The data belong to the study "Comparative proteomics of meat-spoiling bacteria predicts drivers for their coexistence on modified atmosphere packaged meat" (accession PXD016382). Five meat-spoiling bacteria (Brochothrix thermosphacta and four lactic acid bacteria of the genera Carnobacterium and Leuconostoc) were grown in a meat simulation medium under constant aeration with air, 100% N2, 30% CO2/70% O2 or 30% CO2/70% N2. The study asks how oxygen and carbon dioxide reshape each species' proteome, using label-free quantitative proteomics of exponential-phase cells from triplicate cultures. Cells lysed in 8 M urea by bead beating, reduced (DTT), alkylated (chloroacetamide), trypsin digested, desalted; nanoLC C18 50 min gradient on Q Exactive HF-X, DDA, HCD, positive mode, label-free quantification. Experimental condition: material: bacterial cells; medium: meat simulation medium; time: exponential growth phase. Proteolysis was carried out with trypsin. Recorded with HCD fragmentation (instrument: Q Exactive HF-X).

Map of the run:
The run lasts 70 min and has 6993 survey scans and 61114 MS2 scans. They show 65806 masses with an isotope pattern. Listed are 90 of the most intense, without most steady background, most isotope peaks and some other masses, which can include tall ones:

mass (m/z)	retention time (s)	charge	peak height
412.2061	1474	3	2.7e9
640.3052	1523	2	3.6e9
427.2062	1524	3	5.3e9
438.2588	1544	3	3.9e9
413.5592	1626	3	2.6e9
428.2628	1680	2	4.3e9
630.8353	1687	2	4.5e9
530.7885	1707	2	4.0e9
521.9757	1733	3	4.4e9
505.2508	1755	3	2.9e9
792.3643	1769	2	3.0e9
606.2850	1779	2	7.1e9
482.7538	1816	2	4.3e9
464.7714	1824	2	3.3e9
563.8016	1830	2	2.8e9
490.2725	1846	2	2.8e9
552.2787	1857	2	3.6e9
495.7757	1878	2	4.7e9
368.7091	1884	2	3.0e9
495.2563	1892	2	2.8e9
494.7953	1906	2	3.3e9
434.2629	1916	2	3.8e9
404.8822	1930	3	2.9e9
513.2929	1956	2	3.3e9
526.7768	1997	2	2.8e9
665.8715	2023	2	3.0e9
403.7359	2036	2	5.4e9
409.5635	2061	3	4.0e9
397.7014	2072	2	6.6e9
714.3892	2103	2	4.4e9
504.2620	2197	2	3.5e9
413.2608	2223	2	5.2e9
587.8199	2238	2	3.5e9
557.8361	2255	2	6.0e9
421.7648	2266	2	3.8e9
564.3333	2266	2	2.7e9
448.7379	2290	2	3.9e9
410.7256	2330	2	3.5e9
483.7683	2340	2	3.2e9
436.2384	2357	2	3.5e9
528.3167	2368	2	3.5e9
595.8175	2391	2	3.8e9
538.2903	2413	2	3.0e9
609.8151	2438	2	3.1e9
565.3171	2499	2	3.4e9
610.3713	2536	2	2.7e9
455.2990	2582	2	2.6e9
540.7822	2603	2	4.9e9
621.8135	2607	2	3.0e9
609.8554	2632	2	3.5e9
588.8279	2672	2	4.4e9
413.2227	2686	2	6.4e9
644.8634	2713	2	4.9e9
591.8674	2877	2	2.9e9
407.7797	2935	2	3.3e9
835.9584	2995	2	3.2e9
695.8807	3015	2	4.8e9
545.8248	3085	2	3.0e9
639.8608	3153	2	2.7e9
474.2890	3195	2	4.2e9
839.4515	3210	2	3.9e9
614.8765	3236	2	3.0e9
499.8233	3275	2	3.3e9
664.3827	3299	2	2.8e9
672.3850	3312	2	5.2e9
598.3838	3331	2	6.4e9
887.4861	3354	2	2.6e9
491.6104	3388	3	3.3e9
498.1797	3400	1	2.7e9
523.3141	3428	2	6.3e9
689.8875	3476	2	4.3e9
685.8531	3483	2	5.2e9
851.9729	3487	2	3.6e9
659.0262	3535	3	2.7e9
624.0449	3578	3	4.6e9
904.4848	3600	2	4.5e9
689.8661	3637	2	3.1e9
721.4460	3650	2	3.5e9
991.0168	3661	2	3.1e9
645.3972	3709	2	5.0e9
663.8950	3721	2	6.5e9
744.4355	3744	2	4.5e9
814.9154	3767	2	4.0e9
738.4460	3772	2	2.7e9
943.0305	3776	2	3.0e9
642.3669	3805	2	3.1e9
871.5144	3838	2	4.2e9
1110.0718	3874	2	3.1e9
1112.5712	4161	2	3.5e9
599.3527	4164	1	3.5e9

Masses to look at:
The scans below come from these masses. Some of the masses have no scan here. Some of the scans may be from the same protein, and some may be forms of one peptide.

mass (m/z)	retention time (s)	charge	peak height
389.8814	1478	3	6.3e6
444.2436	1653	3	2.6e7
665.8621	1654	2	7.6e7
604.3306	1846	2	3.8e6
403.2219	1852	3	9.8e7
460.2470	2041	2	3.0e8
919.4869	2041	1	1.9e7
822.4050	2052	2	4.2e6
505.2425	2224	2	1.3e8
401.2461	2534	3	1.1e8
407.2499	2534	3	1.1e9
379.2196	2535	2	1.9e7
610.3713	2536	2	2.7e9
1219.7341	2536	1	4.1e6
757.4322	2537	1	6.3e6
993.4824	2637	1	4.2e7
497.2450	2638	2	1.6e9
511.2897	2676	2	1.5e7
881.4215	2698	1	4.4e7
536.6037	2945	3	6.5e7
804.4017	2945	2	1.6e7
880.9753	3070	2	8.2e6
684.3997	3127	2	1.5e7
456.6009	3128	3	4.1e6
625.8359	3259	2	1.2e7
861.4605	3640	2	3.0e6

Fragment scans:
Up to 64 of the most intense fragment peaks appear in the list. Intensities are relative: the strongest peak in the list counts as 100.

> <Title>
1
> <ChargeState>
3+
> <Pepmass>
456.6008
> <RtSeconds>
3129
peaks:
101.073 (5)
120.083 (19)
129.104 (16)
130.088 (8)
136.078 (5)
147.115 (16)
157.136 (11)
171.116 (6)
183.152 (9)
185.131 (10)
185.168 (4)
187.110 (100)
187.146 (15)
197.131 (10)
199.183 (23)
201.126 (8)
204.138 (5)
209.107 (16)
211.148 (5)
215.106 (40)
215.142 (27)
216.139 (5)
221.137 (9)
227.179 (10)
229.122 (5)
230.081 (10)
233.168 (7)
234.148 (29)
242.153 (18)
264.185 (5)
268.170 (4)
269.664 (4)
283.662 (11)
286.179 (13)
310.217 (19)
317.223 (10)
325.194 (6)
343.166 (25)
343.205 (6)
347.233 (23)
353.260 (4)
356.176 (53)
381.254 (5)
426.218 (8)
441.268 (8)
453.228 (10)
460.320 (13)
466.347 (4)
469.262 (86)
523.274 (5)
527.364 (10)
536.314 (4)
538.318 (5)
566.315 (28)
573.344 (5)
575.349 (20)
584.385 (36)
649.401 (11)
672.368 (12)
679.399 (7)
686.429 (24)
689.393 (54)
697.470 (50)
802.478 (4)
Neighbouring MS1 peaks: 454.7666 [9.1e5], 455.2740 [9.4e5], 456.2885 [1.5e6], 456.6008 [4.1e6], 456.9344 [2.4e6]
Explained peaks: y1 (147.115), y2 (234.148), y3 (347.233), y4 (460.320), y5 (575.349), y6 (689.393), y7 (802.478), b2 (209.107), b3 (356.176), b4 (469.262), b5 (566.315), b5(2+) (283.662), b6 (679.399), y1-H2O (129.104), y1-NH3 (130.088), y2-H2O (216.139), y6-NH3 (672.368), y8-H2O(2+) (441.268), a5 (538.318), int(PIN) (325.194), int(IND) (343.166), immonium F (120.083)
Suggested sequence: AHFIPINDLLSK
Confidence in the match: 99%

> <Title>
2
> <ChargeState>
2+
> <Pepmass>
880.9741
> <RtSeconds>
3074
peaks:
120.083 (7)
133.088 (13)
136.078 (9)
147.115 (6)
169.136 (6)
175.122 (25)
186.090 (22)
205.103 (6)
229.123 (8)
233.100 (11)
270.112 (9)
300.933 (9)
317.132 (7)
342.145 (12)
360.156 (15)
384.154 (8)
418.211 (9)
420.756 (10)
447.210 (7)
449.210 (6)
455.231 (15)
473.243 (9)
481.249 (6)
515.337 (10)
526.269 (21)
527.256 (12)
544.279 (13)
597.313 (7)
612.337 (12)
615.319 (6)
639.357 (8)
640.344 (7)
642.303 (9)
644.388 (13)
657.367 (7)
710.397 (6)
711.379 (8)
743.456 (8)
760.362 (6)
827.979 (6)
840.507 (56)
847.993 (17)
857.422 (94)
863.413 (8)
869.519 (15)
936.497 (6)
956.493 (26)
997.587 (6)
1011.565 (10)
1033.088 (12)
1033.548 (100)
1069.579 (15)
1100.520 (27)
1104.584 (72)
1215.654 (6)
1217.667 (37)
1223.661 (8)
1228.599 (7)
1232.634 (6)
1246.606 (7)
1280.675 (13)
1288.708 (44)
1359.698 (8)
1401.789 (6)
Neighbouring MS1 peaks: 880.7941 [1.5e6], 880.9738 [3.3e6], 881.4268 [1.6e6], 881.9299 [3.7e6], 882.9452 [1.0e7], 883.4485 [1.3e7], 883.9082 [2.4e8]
Explained peaks: y1 (175.122), y8 (936.497), y9 (1033.548), y10 (1104.584), y11 (1217.667), y12 (1288.708), y13 (1401.789), b4 (360.156), b5 (473.243), b6 (544.279), b7 (657.367), b4-H2O (342.145), b5-H2O (455.231), b6-H2O (526.269), b6-NH3 (527.256), b7-H2O (639.357), b7-NH3 (640.344), b8-H2O (710.397), b8-NH3 (711.379), int(EV) (229.123), immonium Y (136.078)
Suggested sequence: GSNTLAIAPGEVVVYDR
Confidence in the match: 90%

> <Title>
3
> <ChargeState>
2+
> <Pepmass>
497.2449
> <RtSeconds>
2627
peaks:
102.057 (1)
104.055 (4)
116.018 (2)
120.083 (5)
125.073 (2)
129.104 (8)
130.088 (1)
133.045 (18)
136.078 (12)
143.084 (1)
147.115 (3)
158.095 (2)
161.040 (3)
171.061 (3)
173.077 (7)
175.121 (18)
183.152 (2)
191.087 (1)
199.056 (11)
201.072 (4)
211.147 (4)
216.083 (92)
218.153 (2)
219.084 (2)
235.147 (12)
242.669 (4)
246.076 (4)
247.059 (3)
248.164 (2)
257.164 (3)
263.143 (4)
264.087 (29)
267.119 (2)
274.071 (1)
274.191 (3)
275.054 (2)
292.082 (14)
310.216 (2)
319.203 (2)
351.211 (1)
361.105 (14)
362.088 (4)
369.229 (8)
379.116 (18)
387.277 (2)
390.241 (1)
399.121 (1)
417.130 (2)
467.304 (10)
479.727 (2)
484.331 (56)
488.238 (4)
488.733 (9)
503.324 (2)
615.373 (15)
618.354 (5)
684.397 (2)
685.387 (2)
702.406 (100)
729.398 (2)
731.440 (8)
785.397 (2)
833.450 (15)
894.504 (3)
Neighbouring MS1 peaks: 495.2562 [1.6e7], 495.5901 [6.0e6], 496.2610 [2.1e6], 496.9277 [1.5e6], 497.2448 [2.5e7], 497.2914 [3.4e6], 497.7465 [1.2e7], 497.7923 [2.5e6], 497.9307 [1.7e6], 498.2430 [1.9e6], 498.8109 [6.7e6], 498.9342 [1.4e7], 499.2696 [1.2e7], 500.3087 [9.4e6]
Explained peaks: y1 (175.121), y2 (274.191), y3 (387.277), y4 (484.331), y4(2+) (242.669), y5 (615.373), y6 (702.406), y7 (833.450), b2 (292.082), b3 (379.116), y1-NH3 (158.095), y2-NH3 (257.164), y4-NH3 (467.304), y6-H2O (684.397), b2-H2O (274.071), b3-H2O (361.105), a1 (133.045), a2 (264.087), precursor-H2O(2+) (488.238), precursor-NH3(2+) (488.733), int(PL-CO) (183.152), int(MS-CO) (191.087), int(MS-H2O) (201.072), int(PL) (211.147), int(MS) (219.084), int(PLV) (310.216), immonium M (104.055)
Suggested sequence: C[Carbamidomethyl]MSMPLVR
Confidence in the match: 99%
Looks chimeric with: VYIDLAATK, charge 2, m/z 497.29; its peaks: y1 (147.115), y2 (248.164), b2 (263.143), y3 (319.203), y4 (390.241), y5 (503.324), y6 (618.354), y7 (731.440), y8 (894.504)

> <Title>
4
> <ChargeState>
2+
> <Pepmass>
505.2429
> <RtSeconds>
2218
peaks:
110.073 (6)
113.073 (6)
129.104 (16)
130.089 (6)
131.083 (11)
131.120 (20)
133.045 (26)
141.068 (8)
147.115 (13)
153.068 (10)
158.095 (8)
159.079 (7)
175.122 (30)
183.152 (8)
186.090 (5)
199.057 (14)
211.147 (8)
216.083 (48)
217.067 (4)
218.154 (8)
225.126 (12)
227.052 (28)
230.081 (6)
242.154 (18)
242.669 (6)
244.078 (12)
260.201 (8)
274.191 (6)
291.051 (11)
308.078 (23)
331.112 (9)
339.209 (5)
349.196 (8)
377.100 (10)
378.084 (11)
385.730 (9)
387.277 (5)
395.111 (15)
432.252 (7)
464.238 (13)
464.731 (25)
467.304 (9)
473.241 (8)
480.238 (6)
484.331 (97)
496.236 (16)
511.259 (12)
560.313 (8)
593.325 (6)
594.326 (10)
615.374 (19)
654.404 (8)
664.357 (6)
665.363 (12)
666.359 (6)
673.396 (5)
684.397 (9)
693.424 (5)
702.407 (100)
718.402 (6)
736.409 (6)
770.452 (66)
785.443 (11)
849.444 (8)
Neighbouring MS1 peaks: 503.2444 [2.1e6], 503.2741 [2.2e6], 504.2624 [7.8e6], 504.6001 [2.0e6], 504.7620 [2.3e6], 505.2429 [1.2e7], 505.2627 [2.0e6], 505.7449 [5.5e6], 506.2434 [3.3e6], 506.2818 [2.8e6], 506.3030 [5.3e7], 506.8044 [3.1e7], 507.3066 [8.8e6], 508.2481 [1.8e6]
Compared with scan 3, this peptide measures about 16.00 Da heavier. The peaks in common include scan 3's y1, y2, y3, y4, y4(2+), y5 and y6. Moved by the same mass: scan 3's b2 to 308.078, b3 to 395.111, y7 to 849.444.
Explained peaks: y1 (175.122), y2 (274.191), y3 (387.277), y4 (484.331), y4(2+) (242.669), y5 (615.374), y6 (702.407), y7 (849.444), b2 (308.078), b3 (395.111), y1-NH3 (158.095), y4-NH3 (467.304), y6-H2O (684.397), y7-CH4SO (785.443), b2-CH4SO (244.078), b3-CH4SO (331.112), b3-H2O (377.100), a1 (133.045), precursor-CH4SO(2+) (473.241), precursor-H2O(2+) (496.236), int(PL-CO) (183.152), int(PL) (211.147)
Suggested sequence: C[Carbamidomethyl]M[Oxidation]SMPLVR
Confidence in the match: 99%
Looks chimeric with: GTNAALMMAK, charge 2, m/z 504.26; its peaks: y1 (147.115), b2 (159.079), y2 (218.154), y3 (349.196), y4 (480.238), y5 (593.325), y6 (664.357)

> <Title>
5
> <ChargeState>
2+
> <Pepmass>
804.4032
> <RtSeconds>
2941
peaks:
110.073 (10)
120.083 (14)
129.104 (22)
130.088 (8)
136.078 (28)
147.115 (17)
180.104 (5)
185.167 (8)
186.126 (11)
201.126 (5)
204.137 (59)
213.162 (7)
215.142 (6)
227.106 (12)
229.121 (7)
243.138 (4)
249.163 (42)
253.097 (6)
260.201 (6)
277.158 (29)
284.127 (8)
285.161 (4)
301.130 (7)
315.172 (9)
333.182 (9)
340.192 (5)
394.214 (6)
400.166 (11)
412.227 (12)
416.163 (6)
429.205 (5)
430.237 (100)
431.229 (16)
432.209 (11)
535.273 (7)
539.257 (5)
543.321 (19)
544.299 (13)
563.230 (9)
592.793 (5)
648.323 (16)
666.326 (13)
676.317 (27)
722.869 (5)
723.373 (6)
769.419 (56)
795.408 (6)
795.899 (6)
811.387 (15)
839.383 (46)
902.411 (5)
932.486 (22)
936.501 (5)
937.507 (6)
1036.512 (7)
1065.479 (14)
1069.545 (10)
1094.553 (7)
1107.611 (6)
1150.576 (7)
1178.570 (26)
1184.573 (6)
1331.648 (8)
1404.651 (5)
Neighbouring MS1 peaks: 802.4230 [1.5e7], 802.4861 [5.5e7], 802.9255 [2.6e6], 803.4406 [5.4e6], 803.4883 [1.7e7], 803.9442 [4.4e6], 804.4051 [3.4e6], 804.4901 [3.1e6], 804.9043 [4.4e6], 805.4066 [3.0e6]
Explained peaks: y1 (147.115), y2 (204.137), y3 (333.182), y4 (430.237), y5 (543.321), y7 (769.419), y8 (932.486), y9 (1069.545), y9(2+) (535.273), y10 (1184.573), y10(2+) (592.793), y11 (1331.648), y11(2+) (666.326), y12(2+) (722.869), b2 (277.158), b4 (539.257), b5 (676.317), b6 (839.383), b8 (1065.479), b9 (1178.570), y1-H2O (129.104), y1-NH3 (130.088), y2-H2O (186.126), y3-H2O (315.172), y4-H2O (412.227), a2 (249.163), a5 (648.323), a6 (811.387), a9 (1150.576), int(EL-CO) (215.142), int(PE) (227.106), int(EL) (243.138), int(DH) (253.097), int(PEG) (284.127), int(PEL) (340.192), int(FDH) (400.166), int(DHY) (416.163), int(FDHY) (563.230), immonium H (110.073), immonium F (120.083), immonium Y (136.078), y12(2+) iso1 (723.373)
Suggested sequence: YLFDHYPELPEGK
Confidence in the match: 99%

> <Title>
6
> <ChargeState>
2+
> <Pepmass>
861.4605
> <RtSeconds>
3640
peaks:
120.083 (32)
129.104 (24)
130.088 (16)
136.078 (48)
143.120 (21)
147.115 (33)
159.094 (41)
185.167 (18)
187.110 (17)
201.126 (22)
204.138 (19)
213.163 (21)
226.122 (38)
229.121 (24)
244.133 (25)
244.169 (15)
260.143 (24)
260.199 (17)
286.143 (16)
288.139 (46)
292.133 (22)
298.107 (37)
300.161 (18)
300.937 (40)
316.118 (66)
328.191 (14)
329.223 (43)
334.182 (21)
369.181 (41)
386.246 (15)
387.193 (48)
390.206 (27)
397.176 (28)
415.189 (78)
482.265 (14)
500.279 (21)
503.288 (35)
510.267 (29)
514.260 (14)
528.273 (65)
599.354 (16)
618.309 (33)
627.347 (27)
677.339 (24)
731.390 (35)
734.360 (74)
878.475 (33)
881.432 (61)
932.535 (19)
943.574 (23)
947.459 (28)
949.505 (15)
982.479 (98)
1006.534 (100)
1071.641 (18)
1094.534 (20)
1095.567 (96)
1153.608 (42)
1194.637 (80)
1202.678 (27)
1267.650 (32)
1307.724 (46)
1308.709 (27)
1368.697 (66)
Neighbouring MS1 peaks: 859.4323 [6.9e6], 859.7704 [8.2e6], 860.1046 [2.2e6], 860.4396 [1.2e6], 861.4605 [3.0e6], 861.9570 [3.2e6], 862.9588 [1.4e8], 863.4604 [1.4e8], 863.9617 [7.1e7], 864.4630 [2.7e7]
Explained peaks: y1 (147.115), y6 (677.339), y7 (734.360), y8 (881.432), y9 (982.479), y10 (1095.567), y11 (1194.637), y12 (1307.724), b3 (316.118), b4 (415.189), b5 (528.273), b6 (627.347), y1-H2O (129.104), y1-NH3 (130.088), b3-H2O (298.107), b4-H2O (397.176), b5-H2O (510.267), a4 (387.193), a5 (500.279), int(ADV) (286.143), int(DVI) (328.191), immonium F (120.083)
Suggested sequence: EADVIVLTFGGNDLMK
Confidence in the match: 90%

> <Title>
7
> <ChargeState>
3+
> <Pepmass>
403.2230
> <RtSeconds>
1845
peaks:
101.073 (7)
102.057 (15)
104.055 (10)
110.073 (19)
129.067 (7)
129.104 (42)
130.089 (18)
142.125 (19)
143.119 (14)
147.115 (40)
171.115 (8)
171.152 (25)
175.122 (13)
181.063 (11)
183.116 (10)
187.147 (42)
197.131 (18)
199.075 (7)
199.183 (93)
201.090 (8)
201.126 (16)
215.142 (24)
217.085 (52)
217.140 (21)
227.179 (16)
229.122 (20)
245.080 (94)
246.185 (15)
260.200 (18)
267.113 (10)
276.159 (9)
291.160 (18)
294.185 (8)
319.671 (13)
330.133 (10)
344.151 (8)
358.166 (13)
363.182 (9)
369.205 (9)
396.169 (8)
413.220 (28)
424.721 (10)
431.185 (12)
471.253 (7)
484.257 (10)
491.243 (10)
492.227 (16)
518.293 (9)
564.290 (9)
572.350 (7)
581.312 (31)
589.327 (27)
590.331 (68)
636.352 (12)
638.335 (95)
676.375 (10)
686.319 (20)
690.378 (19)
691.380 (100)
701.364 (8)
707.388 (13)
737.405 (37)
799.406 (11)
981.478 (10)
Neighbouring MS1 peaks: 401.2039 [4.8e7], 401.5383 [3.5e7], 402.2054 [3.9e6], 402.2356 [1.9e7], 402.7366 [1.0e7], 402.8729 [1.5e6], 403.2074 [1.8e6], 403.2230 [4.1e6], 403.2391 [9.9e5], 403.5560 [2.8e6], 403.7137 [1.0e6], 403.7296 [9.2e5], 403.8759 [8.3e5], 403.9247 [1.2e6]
Explained peaks: y1 (147.115), y2 (276.159), y3 (413.220), y4 (484.257), y5 (581.312), y5(2+) (291.160), y6 (638.335), y6(2+) (319.671), y7 (737.405), y7(2+) (369.205), y9 (981.478), y9(2+) (491.243), b2 (227.179), b4 (471.253), y1-H2O (129.104), y1-NH3 (130.089), y5-NH3 (564.290), y8-H2O(2+) (424.721), a2 (199.183), int(DEV) (344.151), int(IDE) (358.166), int(GPAH) (363.182), immonium E (102.057), immonium H (110.073)
Suggested sequence: LIDEVGPAHEK
Confidence in the match: 98%

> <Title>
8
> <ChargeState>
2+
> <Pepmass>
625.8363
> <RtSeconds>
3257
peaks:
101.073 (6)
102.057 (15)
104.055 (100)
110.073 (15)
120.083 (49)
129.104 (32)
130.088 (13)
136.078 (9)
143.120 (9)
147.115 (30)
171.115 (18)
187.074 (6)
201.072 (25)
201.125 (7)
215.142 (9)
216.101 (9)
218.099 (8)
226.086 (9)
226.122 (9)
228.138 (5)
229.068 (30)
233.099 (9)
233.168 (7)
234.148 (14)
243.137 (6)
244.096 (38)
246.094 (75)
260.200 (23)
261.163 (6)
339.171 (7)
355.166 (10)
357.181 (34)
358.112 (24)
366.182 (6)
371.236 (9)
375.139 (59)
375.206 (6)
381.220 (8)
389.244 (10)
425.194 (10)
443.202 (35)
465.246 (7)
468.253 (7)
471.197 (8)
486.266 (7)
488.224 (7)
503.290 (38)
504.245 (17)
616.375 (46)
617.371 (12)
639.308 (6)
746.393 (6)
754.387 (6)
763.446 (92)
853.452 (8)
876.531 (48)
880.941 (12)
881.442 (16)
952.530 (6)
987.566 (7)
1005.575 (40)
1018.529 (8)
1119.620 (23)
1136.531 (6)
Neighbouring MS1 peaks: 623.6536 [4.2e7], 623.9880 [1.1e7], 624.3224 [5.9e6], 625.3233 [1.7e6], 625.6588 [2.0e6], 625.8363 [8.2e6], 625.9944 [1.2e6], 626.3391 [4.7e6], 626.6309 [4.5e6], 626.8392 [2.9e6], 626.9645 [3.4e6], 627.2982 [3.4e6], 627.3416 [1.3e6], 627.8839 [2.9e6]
Explained peaks: y1 (147.115), y2 (260.200), y3 (389.244), y4 (503.290), y5 (616.375), y6 (763.446), y7 (876.531), y8 (1005.575), y9 (1119.620), b2 (246.094), b3 (375.139), b4 (488.224), y1-H2O (129.104), y1-NH3 (130.088), y3-H2O (371.236), y4-NH3 (486.266), y8-H2O (987.566), b2-NH3 (229.068), b3-NH3 (358.112), b4-NH3 (471.197), a2 (218.099), int(EL-CO) (215.142), int(NE-CO) (216.101), int(NE-H2O) (226.086), int(LN) (228.138), int(LF-CO) (233.168), int(EL) (243.137), int(NE) (244.096), int(LF) (261.163), int(NEL-H2O) (339.171), int(NEL) (357.181), int(FLN) (375.206), immonium E (102.057), immonium M (104.055), immonium F (120.083)
Suggested sequence: MNELFLNELK
Confidence in the match: 99%

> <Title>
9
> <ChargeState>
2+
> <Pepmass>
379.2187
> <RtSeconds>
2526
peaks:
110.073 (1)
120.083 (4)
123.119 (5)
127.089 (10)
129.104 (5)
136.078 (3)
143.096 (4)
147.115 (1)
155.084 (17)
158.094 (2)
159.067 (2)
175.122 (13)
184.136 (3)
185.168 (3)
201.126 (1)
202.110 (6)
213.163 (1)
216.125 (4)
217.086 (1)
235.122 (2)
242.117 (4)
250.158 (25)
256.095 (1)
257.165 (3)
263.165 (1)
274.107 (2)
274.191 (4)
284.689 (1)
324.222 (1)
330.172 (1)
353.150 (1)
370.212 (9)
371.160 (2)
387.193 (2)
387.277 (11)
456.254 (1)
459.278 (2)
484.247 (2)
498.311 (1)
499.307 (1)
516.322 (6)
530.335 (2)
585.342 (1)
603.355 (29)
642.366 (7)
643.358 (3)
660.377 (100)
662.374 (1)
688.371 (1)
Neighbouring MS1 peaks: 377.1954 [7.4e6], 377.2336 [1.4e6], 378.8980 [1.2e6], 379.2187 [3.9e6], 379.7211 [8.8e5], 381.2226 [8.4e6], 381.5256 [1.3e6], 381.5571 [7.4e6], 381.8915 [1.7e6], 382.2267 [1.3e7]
Explained peaks: y1 (175.122), y2 (274.191), y3 (387.277), y4 (516.322), y5 (603.355), y6 (660.377), b2 (155.084), b3 (242.117), b4 (371.160), b5 (484.247), y1-NH3 (158.094), y2-NH3 (257.165), y4-H2O (498.311), y5-H2O (585.342), y6-H2O (642.366), b4-H2O (353.150), a2 (127.089), a5 (456.254), precursor-H2O(2+) (370.212), int(LV-CO) (185.168), int(LV) (213.163), int(SE) (217.086), int(GSE-H2O) (256.095), int(GSE) (274.107), int(SEL) (330.172), int(GSEL) (387.193)
Suggested sequence: PGSELVR
Confidence in the match: 99%

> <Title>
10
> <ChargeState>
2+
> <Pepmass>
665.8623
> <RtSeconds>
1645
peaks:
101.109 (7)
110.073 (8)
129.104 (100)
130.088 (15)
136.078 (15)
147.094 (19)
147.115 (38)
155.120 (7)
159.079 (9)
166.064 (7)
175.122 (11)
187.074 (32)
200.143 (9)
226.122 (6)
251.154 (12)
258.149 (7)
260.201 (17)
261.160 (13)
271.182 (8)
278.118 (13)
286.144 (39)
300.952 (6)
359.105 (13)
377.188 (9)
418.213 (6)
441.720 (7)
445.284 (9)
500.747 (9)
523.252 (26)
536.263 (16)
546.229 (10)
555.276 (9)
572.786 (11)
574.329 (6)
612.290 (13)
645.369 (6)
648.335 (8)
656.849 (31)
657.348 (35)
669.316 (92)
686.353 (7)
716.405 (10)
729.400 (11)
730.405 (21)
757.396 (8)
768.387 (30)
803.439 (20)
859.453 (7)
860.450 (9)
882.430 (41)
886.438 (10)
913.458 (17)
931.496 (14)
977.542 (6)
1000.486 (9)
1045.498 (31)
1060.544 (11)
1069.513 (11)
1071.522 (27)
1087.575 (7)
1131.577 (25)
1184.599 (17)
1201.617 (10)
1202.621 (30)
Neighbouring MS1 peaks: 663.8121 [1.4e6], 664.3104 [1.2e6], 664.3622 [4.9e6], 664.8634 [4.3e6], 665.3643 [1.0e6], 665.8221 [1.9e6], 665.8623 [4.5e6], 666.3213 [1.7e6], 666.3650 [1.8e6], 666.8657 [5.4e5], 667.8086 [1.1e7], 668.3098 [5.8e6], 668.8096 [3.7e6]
Explained peaks: y1 (147.115), y2 (260.201), y4 (445.284), y5 (574.329), y6 (645.369), y7 (716.405), y8 (803.439), y9 (931.496), y10 (1060.544), y11 (1131.577), y12 (1202.621), b2 (200.143), b3 (271.182), b7 (686.353), b8 (757.396), b9 (886.438), b10 (1000.486), b10(2+) (500.747), b11 (1071.522), b11(2+) (536.263), b12 (1184.599), y1-H2O (129.104), y1-NH3 (130.088), a1 (101.109), a8 (729.400), precursor-H2O(2+) (656.849), precursor-NH3(2+) (657.348), int(SA) (159.079)
Suggested sequence: KAAEQSAAENALK
Confidence in the match: 99%
Looks chimeric with: GEVYNVGGHNER, charge 2, m/z 665.82; its peaks: y1 (175.122), b2 (187.074), b3 (286.144), y3 (418.213), y4 (555.276), y6 (669.316), y7 (768.387), y8 (882.430), y9 (1045.498)

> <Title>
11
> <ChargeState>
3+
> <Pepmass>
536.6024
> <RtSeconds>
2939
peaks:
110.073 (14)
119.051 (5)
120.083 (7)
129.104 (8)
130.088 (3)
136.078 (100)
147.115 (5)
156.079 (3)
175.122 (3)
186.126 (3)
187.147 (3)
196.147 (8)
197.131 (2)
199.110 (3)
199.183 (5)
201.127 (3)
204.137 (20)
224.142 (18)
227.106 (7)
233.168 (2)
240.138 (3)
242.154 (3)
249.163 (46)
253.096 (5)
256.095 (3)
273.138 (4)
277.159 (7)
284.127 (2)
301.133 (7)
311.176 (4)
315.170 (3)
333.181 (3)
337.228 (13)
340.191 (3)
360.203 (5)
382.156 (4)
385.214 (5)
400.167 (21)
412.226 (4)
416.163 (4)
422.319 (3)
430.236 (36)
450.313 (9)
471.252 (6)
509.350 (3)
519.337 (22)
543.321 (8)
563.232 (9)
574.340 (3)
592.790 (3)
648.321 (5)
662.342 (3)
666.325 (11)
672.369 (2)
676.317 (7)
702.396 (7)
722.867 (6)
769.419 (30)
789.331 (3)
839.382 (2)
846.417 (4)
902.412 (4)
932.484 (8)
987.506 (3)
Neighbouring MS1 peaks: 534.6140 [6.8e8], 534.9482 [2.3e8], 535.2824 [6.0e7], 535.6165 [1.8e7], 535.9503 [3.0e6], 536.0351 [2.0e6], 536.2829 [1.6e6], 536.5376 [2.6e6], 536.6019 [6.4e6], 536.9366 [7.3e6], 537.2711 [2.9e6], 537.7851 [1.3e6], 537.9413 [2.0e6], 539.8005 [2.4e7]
Same neutral mass as scan 5, in a different charge state and at about the same time. Shared peaks include scan 5's y3, y4, y5, y7, y8, y10(2+), y11(2+) and y12(2+).
Explained peaks: y1 (147.115), y2 (204.137), y3 (333.181), y4 (430.236), y5 (543.321), y6 (672.369), y7 (769.419), y7(2+) (385.214), y8 (932.484), y10(2+) (592.790), y11(2+) (666.325), y12(2+) (722.867), b2 (277.159), b5 (676.317), b6 (839.382), y1-H2O (129.104), y1-NH3 (130.088), y2-H2O (186.126), y3-H2O (315.170), y4-H2O (412.226), a2 (249.163), a5 (648.321), int(PE-CO) (199.110), int(PE) (227.106), int(DH) (253.096), int(HY-CO) (273.138), int(PEG) (284.127), int(HY) (301.133), int(PEL) (340.191), int(FDH) (400.167), int(DHY) (416.163), int(FDHY) (563.232), immonium H (110.073), immonium F (120.083), immonium Y (136.078)
Suggested sequence: YLFDHYPELPEGK
Confidence in the match: 99%

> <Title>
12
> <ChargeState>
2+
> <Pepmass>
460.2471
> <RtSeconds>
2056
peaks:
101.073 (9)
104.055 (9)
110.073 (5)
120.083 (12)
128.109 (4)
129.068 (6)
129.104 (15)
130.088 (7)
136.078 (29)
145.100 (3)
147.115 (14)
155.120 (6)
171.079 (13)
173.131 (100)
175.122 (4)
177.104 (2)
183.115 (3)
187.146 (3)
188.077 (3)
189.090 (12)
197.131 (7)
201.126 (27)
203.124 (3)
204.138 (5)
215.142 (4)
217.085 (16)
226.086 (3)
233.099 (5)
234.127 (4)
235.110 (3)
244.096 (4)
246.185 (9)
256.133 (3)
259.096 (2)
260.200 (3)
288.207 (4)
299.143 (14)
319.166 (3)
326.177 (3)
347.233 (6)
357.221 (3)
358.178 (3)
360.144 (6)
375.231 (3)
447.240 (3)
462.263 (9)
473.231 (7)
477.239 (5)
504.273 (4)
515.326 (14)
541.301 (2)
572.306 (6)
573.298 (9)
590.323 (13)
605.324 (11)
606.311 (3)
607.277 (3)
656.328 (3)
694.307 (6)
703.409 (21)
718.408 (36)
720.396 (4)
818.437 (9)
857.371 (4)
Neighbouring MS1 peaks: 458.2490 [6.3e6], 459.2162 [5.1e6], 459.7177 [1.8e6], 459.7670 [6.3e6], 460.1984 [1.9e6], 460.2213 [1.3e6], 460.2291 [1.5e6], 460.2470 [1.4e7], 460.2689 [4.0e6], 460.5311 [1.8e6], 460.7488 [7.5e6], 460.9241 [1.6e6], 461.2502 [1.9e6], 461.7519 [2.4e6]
Explained peaks: y1 (147.115), y2 (260.200), y3 (347.233), y4 (462.263), y5 (590.323), y6 (703.409), y7 (818.437), b2 (217.085), y1-H2O (129.104), y1-NH3 (130.088), y5-H2O (572.306), y5-NH3 (573.298), a2 (189.090), immonium Q (101.073)
Suggested sequence: TDIQDSLK
Confidence in the match: 99%
Looks chimeric with: TVLTEEVK, charge 2, m/z 459.77; its peaks: b2 (201.126), y2 (246.185), y3 (375.231), y4 (504.273), y5 (605.324), y6 (718.408)

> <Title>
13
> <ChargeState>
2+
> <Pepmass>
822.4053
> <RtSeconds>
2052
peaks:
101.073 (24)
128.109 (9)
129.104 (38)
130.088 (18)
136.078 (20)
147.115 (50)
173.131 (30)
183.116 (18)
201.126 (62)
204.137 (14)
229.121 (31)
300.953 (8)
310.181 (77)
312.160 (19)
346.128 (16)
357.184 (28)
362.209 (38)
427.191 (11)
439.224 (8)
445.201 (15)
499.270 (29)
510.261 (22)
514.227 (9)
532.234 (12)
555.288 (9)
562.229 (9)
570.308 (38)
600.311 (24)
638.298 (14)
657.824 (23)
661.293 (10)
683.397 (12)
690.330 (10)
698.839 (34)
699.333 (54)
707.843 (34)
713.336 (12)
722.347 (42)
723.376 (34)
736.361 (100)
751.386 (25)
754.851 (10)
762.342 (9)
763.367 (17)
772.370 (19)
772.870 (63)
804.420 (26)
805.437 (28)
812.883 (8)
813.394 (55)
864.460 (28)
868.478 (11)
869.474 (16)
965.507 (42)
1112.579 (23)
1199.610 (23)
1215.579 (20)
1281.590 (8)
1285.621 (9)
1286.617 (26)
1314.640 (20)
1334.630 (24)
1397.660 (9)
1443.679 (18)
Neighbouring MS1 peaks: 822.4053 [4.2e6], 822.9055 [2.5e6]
Explained peaks: y1 (147.115), y2 (310.181), y3 (439.224), y4 (510.261), y6 (736.361), y7 (864.460), y8 (965.507), y9 (1112.579), y10 (1199.610), y10(2+) (600.311), y11 (1314.640), y11(2+) (657.824), y12 (1443.679), y12(2+) (722.347), y13(2+) (772.870), b2 (201.126), b4 (445.201), b5 (532.234), b12 (1334.630), y1-H2O (129.104), y1-NH3 (130.088), y12-H2O(2+) (713.336), b2-H2O (183.116), b3-H2O (312.160), b4-H2O (427.191), b5-H2O (514.227), b6-H2O (661.293), b7-H2O (762.342), a2 (173.131), precursor-H2O(2+) (813.394), int(TED) (346.128), immonium Y (136.078)
Suggested sequence: VTEDSFTKPEAEYK
Confidence in the match: 99%

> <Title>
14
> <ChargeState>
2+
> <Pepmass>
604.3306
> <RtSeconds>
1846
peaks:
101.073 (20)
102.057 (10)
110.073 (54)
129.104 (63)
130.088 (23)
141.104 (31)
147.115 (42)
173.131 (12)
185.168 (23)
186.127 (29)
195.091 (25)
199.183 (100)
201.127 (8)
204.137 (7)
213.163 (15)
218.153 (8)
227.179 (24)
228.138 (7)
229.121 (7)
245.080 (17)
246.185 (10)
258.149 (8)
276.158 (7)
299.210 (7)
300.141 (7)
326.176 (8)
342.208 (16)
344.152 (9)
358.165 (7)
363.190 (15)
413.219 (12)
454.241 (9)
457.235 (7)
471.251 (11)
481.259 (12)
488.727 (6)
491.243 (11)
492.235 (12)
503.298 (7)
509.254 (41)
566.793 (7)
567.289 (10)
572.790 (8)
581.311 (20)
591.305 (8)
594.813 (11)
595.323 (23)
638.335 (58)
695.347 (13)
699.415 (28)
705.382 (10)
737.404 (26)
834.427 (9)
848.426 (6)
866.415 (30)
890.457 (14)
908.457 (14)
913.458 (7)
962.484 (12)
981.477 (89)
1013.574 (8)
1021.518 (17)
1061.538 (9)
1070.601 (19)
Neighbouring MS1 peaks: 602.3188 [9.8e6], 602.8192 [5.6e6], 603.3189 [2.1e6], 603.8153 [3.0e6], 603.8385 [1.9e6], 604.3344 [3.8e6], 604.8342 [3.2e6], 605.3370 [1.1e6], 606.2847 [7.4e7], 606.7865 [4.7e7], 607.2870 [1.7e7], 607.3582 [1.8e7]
Same neutral mass as scan 7, at another charge and at about the same time. Recurring here: scan 7's y1, y2, y3, y5, y6, y7, y9 and y9(2+).
Explained peaks: y1 (147.115), y2 (276.158), y3 (413.219), y5 (581.311), y6 (638.335), y7 (737.404), y9 (981.477), y9(2+) (491.243), b2 (227.179), b3 (342.208), b4 (471.251), b10 (1061.538), y1-H2O (129.104), y1-NH3 (130.088), y2-H2O (258.149), a2 (199.183), precursor-H2O(2+) (595.323), int(ID-CO) (201.127), int(ID) (229.121), int(DE) (245.080), int(DEV) (344.152), int(IDE) (358.165), int(IDEV) (457.235), immonium E (102.057), immonium H (110.073)
Suggested sequence: LIDEVGPAHEK
Confidence in the match: 98%

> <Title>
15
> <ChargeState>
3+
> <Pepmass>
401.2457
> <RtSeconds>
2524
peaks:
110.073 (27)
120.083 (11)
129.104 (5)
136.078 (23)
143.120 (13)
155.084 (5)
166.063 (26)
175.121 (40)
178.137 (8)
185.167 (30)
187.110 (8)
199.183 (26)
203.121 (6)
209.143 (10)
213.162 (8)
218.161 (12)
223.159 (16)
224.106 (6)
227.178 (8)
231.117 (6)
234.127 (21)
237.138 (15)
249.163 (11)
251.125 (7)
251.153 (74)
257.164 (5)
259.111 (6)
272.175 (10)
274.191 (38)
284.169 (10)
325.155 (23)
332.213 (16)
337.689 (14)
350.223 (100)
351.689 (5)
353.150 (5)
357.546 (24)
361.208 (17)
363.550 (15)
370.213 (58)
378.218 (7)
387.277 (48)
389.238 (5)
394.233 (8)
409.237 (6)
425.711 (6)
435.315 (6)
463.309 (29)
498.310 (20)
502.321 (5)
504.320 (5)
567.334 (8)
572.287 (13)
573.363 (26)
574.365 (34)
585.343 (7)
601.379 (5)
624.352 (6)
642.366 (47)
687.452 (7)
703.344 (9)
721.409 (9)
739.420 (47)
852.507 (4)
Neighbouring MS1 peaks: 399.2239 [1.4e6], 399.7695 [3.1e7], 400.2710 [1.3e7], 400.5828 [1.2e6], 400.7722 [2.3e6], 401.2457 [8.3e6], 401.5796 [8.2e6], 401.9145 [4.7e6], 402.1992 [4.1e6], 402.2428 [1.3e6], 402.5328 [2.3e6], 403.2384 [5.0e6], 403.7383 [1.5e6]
Against scan 9, the neutral mass is about 444.29 Da heavier. The two peak together, so the shorter may have broken off the longer in the ion source. The peaks in common include scan 9's y1, y2 and y3.
Explained peaks: y1 (175.121), y2 (274.191), y3 (387.277), y4 (498.310), y5 (585.343), y6 (642.366), y7 (739.420), y7(2+) (370.213), y8 (852.507), y10(3+) (363.550), b2 (251.153), b3 (350.223), b4 (463.309), y2-NH3 (257.164), y5-H2O (567.334), y5-H2O(2+) (284.169), y6-H2O (624.352), y7-H2O (721.409), y7-H2O(2+) (361.208), b3-H2O (332.213), a2 (223.159), a4 (435.315), int(PG) (155.084), int(VI-CO) (185.167), int(HV-CO) (209.143), int(VI) (213.162), int(HV) (237.138), int(PGSE[Dehydrated]) (353.150), immonium H (110.073)
Suggested sequence: LHVIPGSE[Dehydrated]LVR
Confidence in the match: 65%
Runners-up: LHVIPGS[Dehydrated]ELVR (prob. 25%)

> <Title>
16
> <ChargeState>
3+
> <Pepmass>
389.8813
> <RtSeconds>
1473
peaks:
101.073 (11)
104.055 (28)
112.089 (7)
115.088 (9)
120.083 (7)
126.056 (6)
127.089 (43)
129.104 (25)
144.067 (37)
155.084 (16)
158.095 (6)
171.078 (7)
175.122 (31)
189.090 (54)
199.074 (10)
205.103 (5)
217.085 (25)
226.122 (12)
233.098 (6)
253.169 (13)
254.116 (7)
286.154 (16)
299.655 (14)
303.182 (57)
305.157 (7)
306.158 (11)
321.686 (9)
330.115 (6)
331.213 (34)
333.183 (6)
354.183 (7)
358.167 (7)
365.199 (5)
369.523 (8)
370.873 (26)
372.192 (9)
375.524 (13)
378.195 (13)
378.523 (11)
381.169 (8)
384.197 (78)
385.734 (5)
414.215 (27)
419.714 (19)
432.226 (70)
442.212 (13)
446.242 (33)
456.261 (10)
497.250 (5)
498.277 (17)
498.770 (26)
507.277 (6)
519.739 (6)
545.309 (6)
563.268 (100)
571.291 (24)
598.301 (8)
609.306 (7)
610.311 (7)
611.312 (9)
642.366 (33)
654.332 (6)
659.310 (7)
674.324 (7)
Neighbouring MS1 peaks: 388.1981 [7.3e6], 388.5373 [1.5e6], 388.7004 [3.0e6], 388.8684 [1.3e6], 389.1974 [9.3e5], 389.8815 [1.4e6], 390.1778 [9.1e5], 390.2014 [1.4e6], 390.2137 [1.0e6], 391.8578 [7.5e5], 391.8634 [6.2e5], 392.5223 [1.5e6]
Explained peaks: no assignments
Suggested sequence: unassigned

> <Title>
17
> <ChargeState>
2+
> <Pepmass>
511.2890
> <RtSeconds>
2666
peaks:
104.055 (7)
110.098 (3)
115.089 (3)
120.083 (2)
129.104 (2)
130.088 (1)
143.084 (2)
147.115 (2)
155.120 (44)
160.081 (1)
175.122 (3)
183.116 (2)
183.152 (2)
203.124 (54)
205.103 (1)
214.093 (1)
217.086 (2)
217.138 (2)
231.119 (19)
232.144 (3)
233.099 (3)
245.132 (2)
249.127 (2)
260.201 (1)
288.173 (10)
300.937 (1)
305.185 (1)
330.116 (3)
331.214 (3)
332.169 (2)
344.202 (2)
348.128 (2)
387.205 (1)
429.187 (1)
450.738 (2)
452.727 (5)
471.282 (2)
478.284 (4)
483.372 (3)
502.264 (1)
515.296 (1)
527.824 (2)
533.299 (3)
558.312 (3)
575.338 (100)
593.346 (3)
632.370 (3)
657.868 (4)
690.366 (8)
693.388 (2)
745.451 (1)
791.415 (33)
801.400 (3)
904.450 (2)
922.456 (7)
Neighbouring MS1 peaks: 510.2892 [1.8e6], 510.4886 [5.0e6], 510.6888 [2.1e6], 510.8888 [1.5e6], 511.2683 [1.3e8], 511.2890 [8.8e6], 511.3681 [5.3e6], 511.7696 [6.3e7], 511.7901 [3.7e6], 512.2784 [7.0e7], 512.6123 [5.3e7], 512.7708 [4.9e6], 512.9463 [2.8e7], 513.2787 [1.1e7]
Explained peaks: y1 (147.115), y3 (305.185), y5 (533.299), y6 (632.370), y7 (745.451), y1-H2O (129.104), y1-NH3 (130.088), y5-H2O (515.296), a2 (249.127), immonium F (120.083)
Suggested sequence: EFIVEVSAK
Confidence in the match: 90%
Looks chimeric with: VMTDPFVGR, charge 2, m/z 511.27; its peaks: y1 (175.122), b2 (231.119), y2 (232.144), y3 (331.214), b3 (332.169), y4 (478.284), y5 (575.338), y6 (690.366), y7 (791.415), y8 (922.456)

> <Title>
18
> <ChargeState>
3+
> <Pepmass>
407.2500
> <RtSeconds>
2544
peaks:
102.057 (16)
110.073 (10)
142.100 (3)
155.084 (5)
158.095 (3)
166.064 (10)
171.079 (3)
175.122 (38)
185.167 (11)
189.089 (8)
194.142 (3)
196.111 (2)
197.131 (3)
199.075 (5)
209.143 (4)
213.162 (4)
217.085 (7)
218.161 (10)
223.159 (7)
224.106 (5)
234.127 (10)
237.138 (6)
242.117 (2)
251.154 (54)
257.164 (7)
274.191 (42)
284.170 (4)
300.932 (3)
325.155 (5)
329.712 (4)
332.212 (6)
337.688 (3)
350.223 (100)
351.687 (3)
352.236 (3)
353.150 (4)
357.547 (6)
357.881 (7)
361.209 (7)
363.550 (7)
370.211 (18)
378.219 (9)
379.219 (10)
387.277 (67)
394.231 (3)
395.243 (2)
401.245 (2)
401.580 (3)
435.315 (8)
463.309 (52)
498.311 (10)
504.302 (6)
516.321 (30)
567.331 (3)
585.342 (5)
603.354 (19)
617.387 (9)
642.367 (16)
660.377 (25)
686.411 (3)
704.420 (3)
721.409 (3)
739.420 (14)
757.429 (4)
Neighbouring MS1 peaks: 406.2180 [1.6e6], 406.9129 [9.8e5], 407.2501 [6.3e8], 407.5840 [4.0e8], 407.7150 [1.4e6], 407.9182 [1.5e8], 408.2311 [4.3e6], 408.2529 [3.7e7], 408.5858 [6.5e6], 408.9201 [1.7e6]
Relative to scan 9, the neutral mass is about 462.31 Da heavier. The two peak together, so the shorter may have broken off the longer in the ion source. Recurring here: scan 9's y1, y2, y3, y4, y5 and y6. Moved by the same mass: scan 9's b2 to 617.387 (b6 here), b3 to 704.420 (b7 here).
Explained peaks: y1 (175.122), y2 (274.191), y3 (387.277), y3(2+) (194.142), y4 (516.321), y5 (603.354), y6 (660.377), y7 (757.429), y7(2+) (379.219), b2 (251.154), b3 (350.223), b4 (463.309), b6 (617.387), b7 (704.420), y1-NH3 (158.095), y2-NH3 (257.164), y4-H2O (498.311), y5-H2O (585.342), y6-H2O (642.367), y7-H2O (739.420), y7-H2O(2+) (370.211), b3-H2O (332.212), b7-H2O (686.411), a2 (223.159), a4 (435.315), precursor-H2O(3+) (401.245), int(PG) (155.084), int(VI-CO) (185.167), int(SE-CO) (189.089), int(SE-H2O) (199.075), int(HV-CO) (209.143), int(VI) (213.162), int(SE) (217.085), int(PGS-H2O) (224.106), int(HV) (237.138), int(PGS) (242.117), immonium E (102.057), immonium H (110.073), precursor-H2O(3+) iso1 (401.580)
Suggested sequence: LHVIPGSELVR
Confidence in the match: 99%

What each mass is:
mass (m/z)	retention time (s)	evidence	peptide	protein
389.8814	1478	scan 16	unlabelled	-
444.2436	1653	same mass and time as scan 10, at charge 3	KAAEQSAAENALK	rnc
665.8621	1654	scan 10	KAAEQSAAENALK	rnc
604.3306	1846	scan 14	LIDEVGPAHEK	rnc
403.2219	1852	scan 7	LIDEVGPAHEK	rnc
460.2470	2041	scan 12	TDIQDSLK	Lipase (A0A7Z8G3K0)
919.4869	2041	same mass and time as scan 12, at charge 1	TDIQDSLK	Lipase (A0A7Z8G3K0)
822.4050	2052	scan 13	VTEDSFTKPEAEYK	Lipase (A0A7Z8G3K0)
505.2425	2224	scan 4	C[Carbamidomethyl]M[Oxidation]SMPLVR	arcA
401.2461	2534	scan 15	LHVIPGSE[Dehydrated]LVR (site uncertain)	arcA
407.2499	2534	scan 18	LHVIPGSELVR	arcA
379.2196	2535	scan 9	PGSELVR	arcA
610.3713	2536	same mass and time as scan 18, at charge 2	LHVIPGSELVR	arcA
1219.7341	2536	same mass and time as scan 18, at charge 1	LHVIPGSELVR	arcA
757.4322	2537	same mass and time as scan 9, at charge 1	PGSELVR	arcA
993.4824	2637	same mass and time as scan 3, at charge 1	C[Carbamidomethyl]MSMPLVR	arcA
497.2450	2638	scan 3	C[Carbamidomethyl]MSMPLVR	arcA
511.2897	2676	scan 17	EFIVEVSAK	rnc
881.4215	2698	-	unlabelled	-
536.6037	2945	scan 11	YLFDHYPELPEGK	rnc
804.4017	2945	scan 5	YLFDHYPELPEGK	rnc
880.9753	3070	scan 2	GSNTLAIAPGEVVVYDR	arcA
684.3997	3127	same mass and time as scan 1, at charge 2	AHFIPINDLLSK	Lipase (A0A7Z8G3K0)
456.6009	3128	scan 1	AHFIPINDLLSK	Lipase (A0A7Z8G3K0)
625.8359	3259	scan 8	MNELFLNELK	rnc
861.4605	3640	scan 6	EADVIVLTFGGNDLMK	Lipase (A0A7Z8G3K0)

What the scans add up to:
- Scans 1, 6, 12 and 13: 4 peptides of Lipase (CKN69_10280, A0A7Z8G3K0). These scans cover residues 113-136, 145-158 and 217-228 of its 289 residues.
- Scans 2, 3, 4, 9, 15 and 18: 4 peptides of Arginine deiminase (arcA, A0AAW8RAT9). These scans cover residues 352-368, 383-393 and 400-407 of its 412 residues.
- Scans 5, 7, 8, 10, 11, 14 and 17: 5 peptides of Ribonuclease 3 (rnc, A0A2R8A0L4). These scans cover residues 1-10, 62-74, 182-201 and 214-226 of its 231 residues.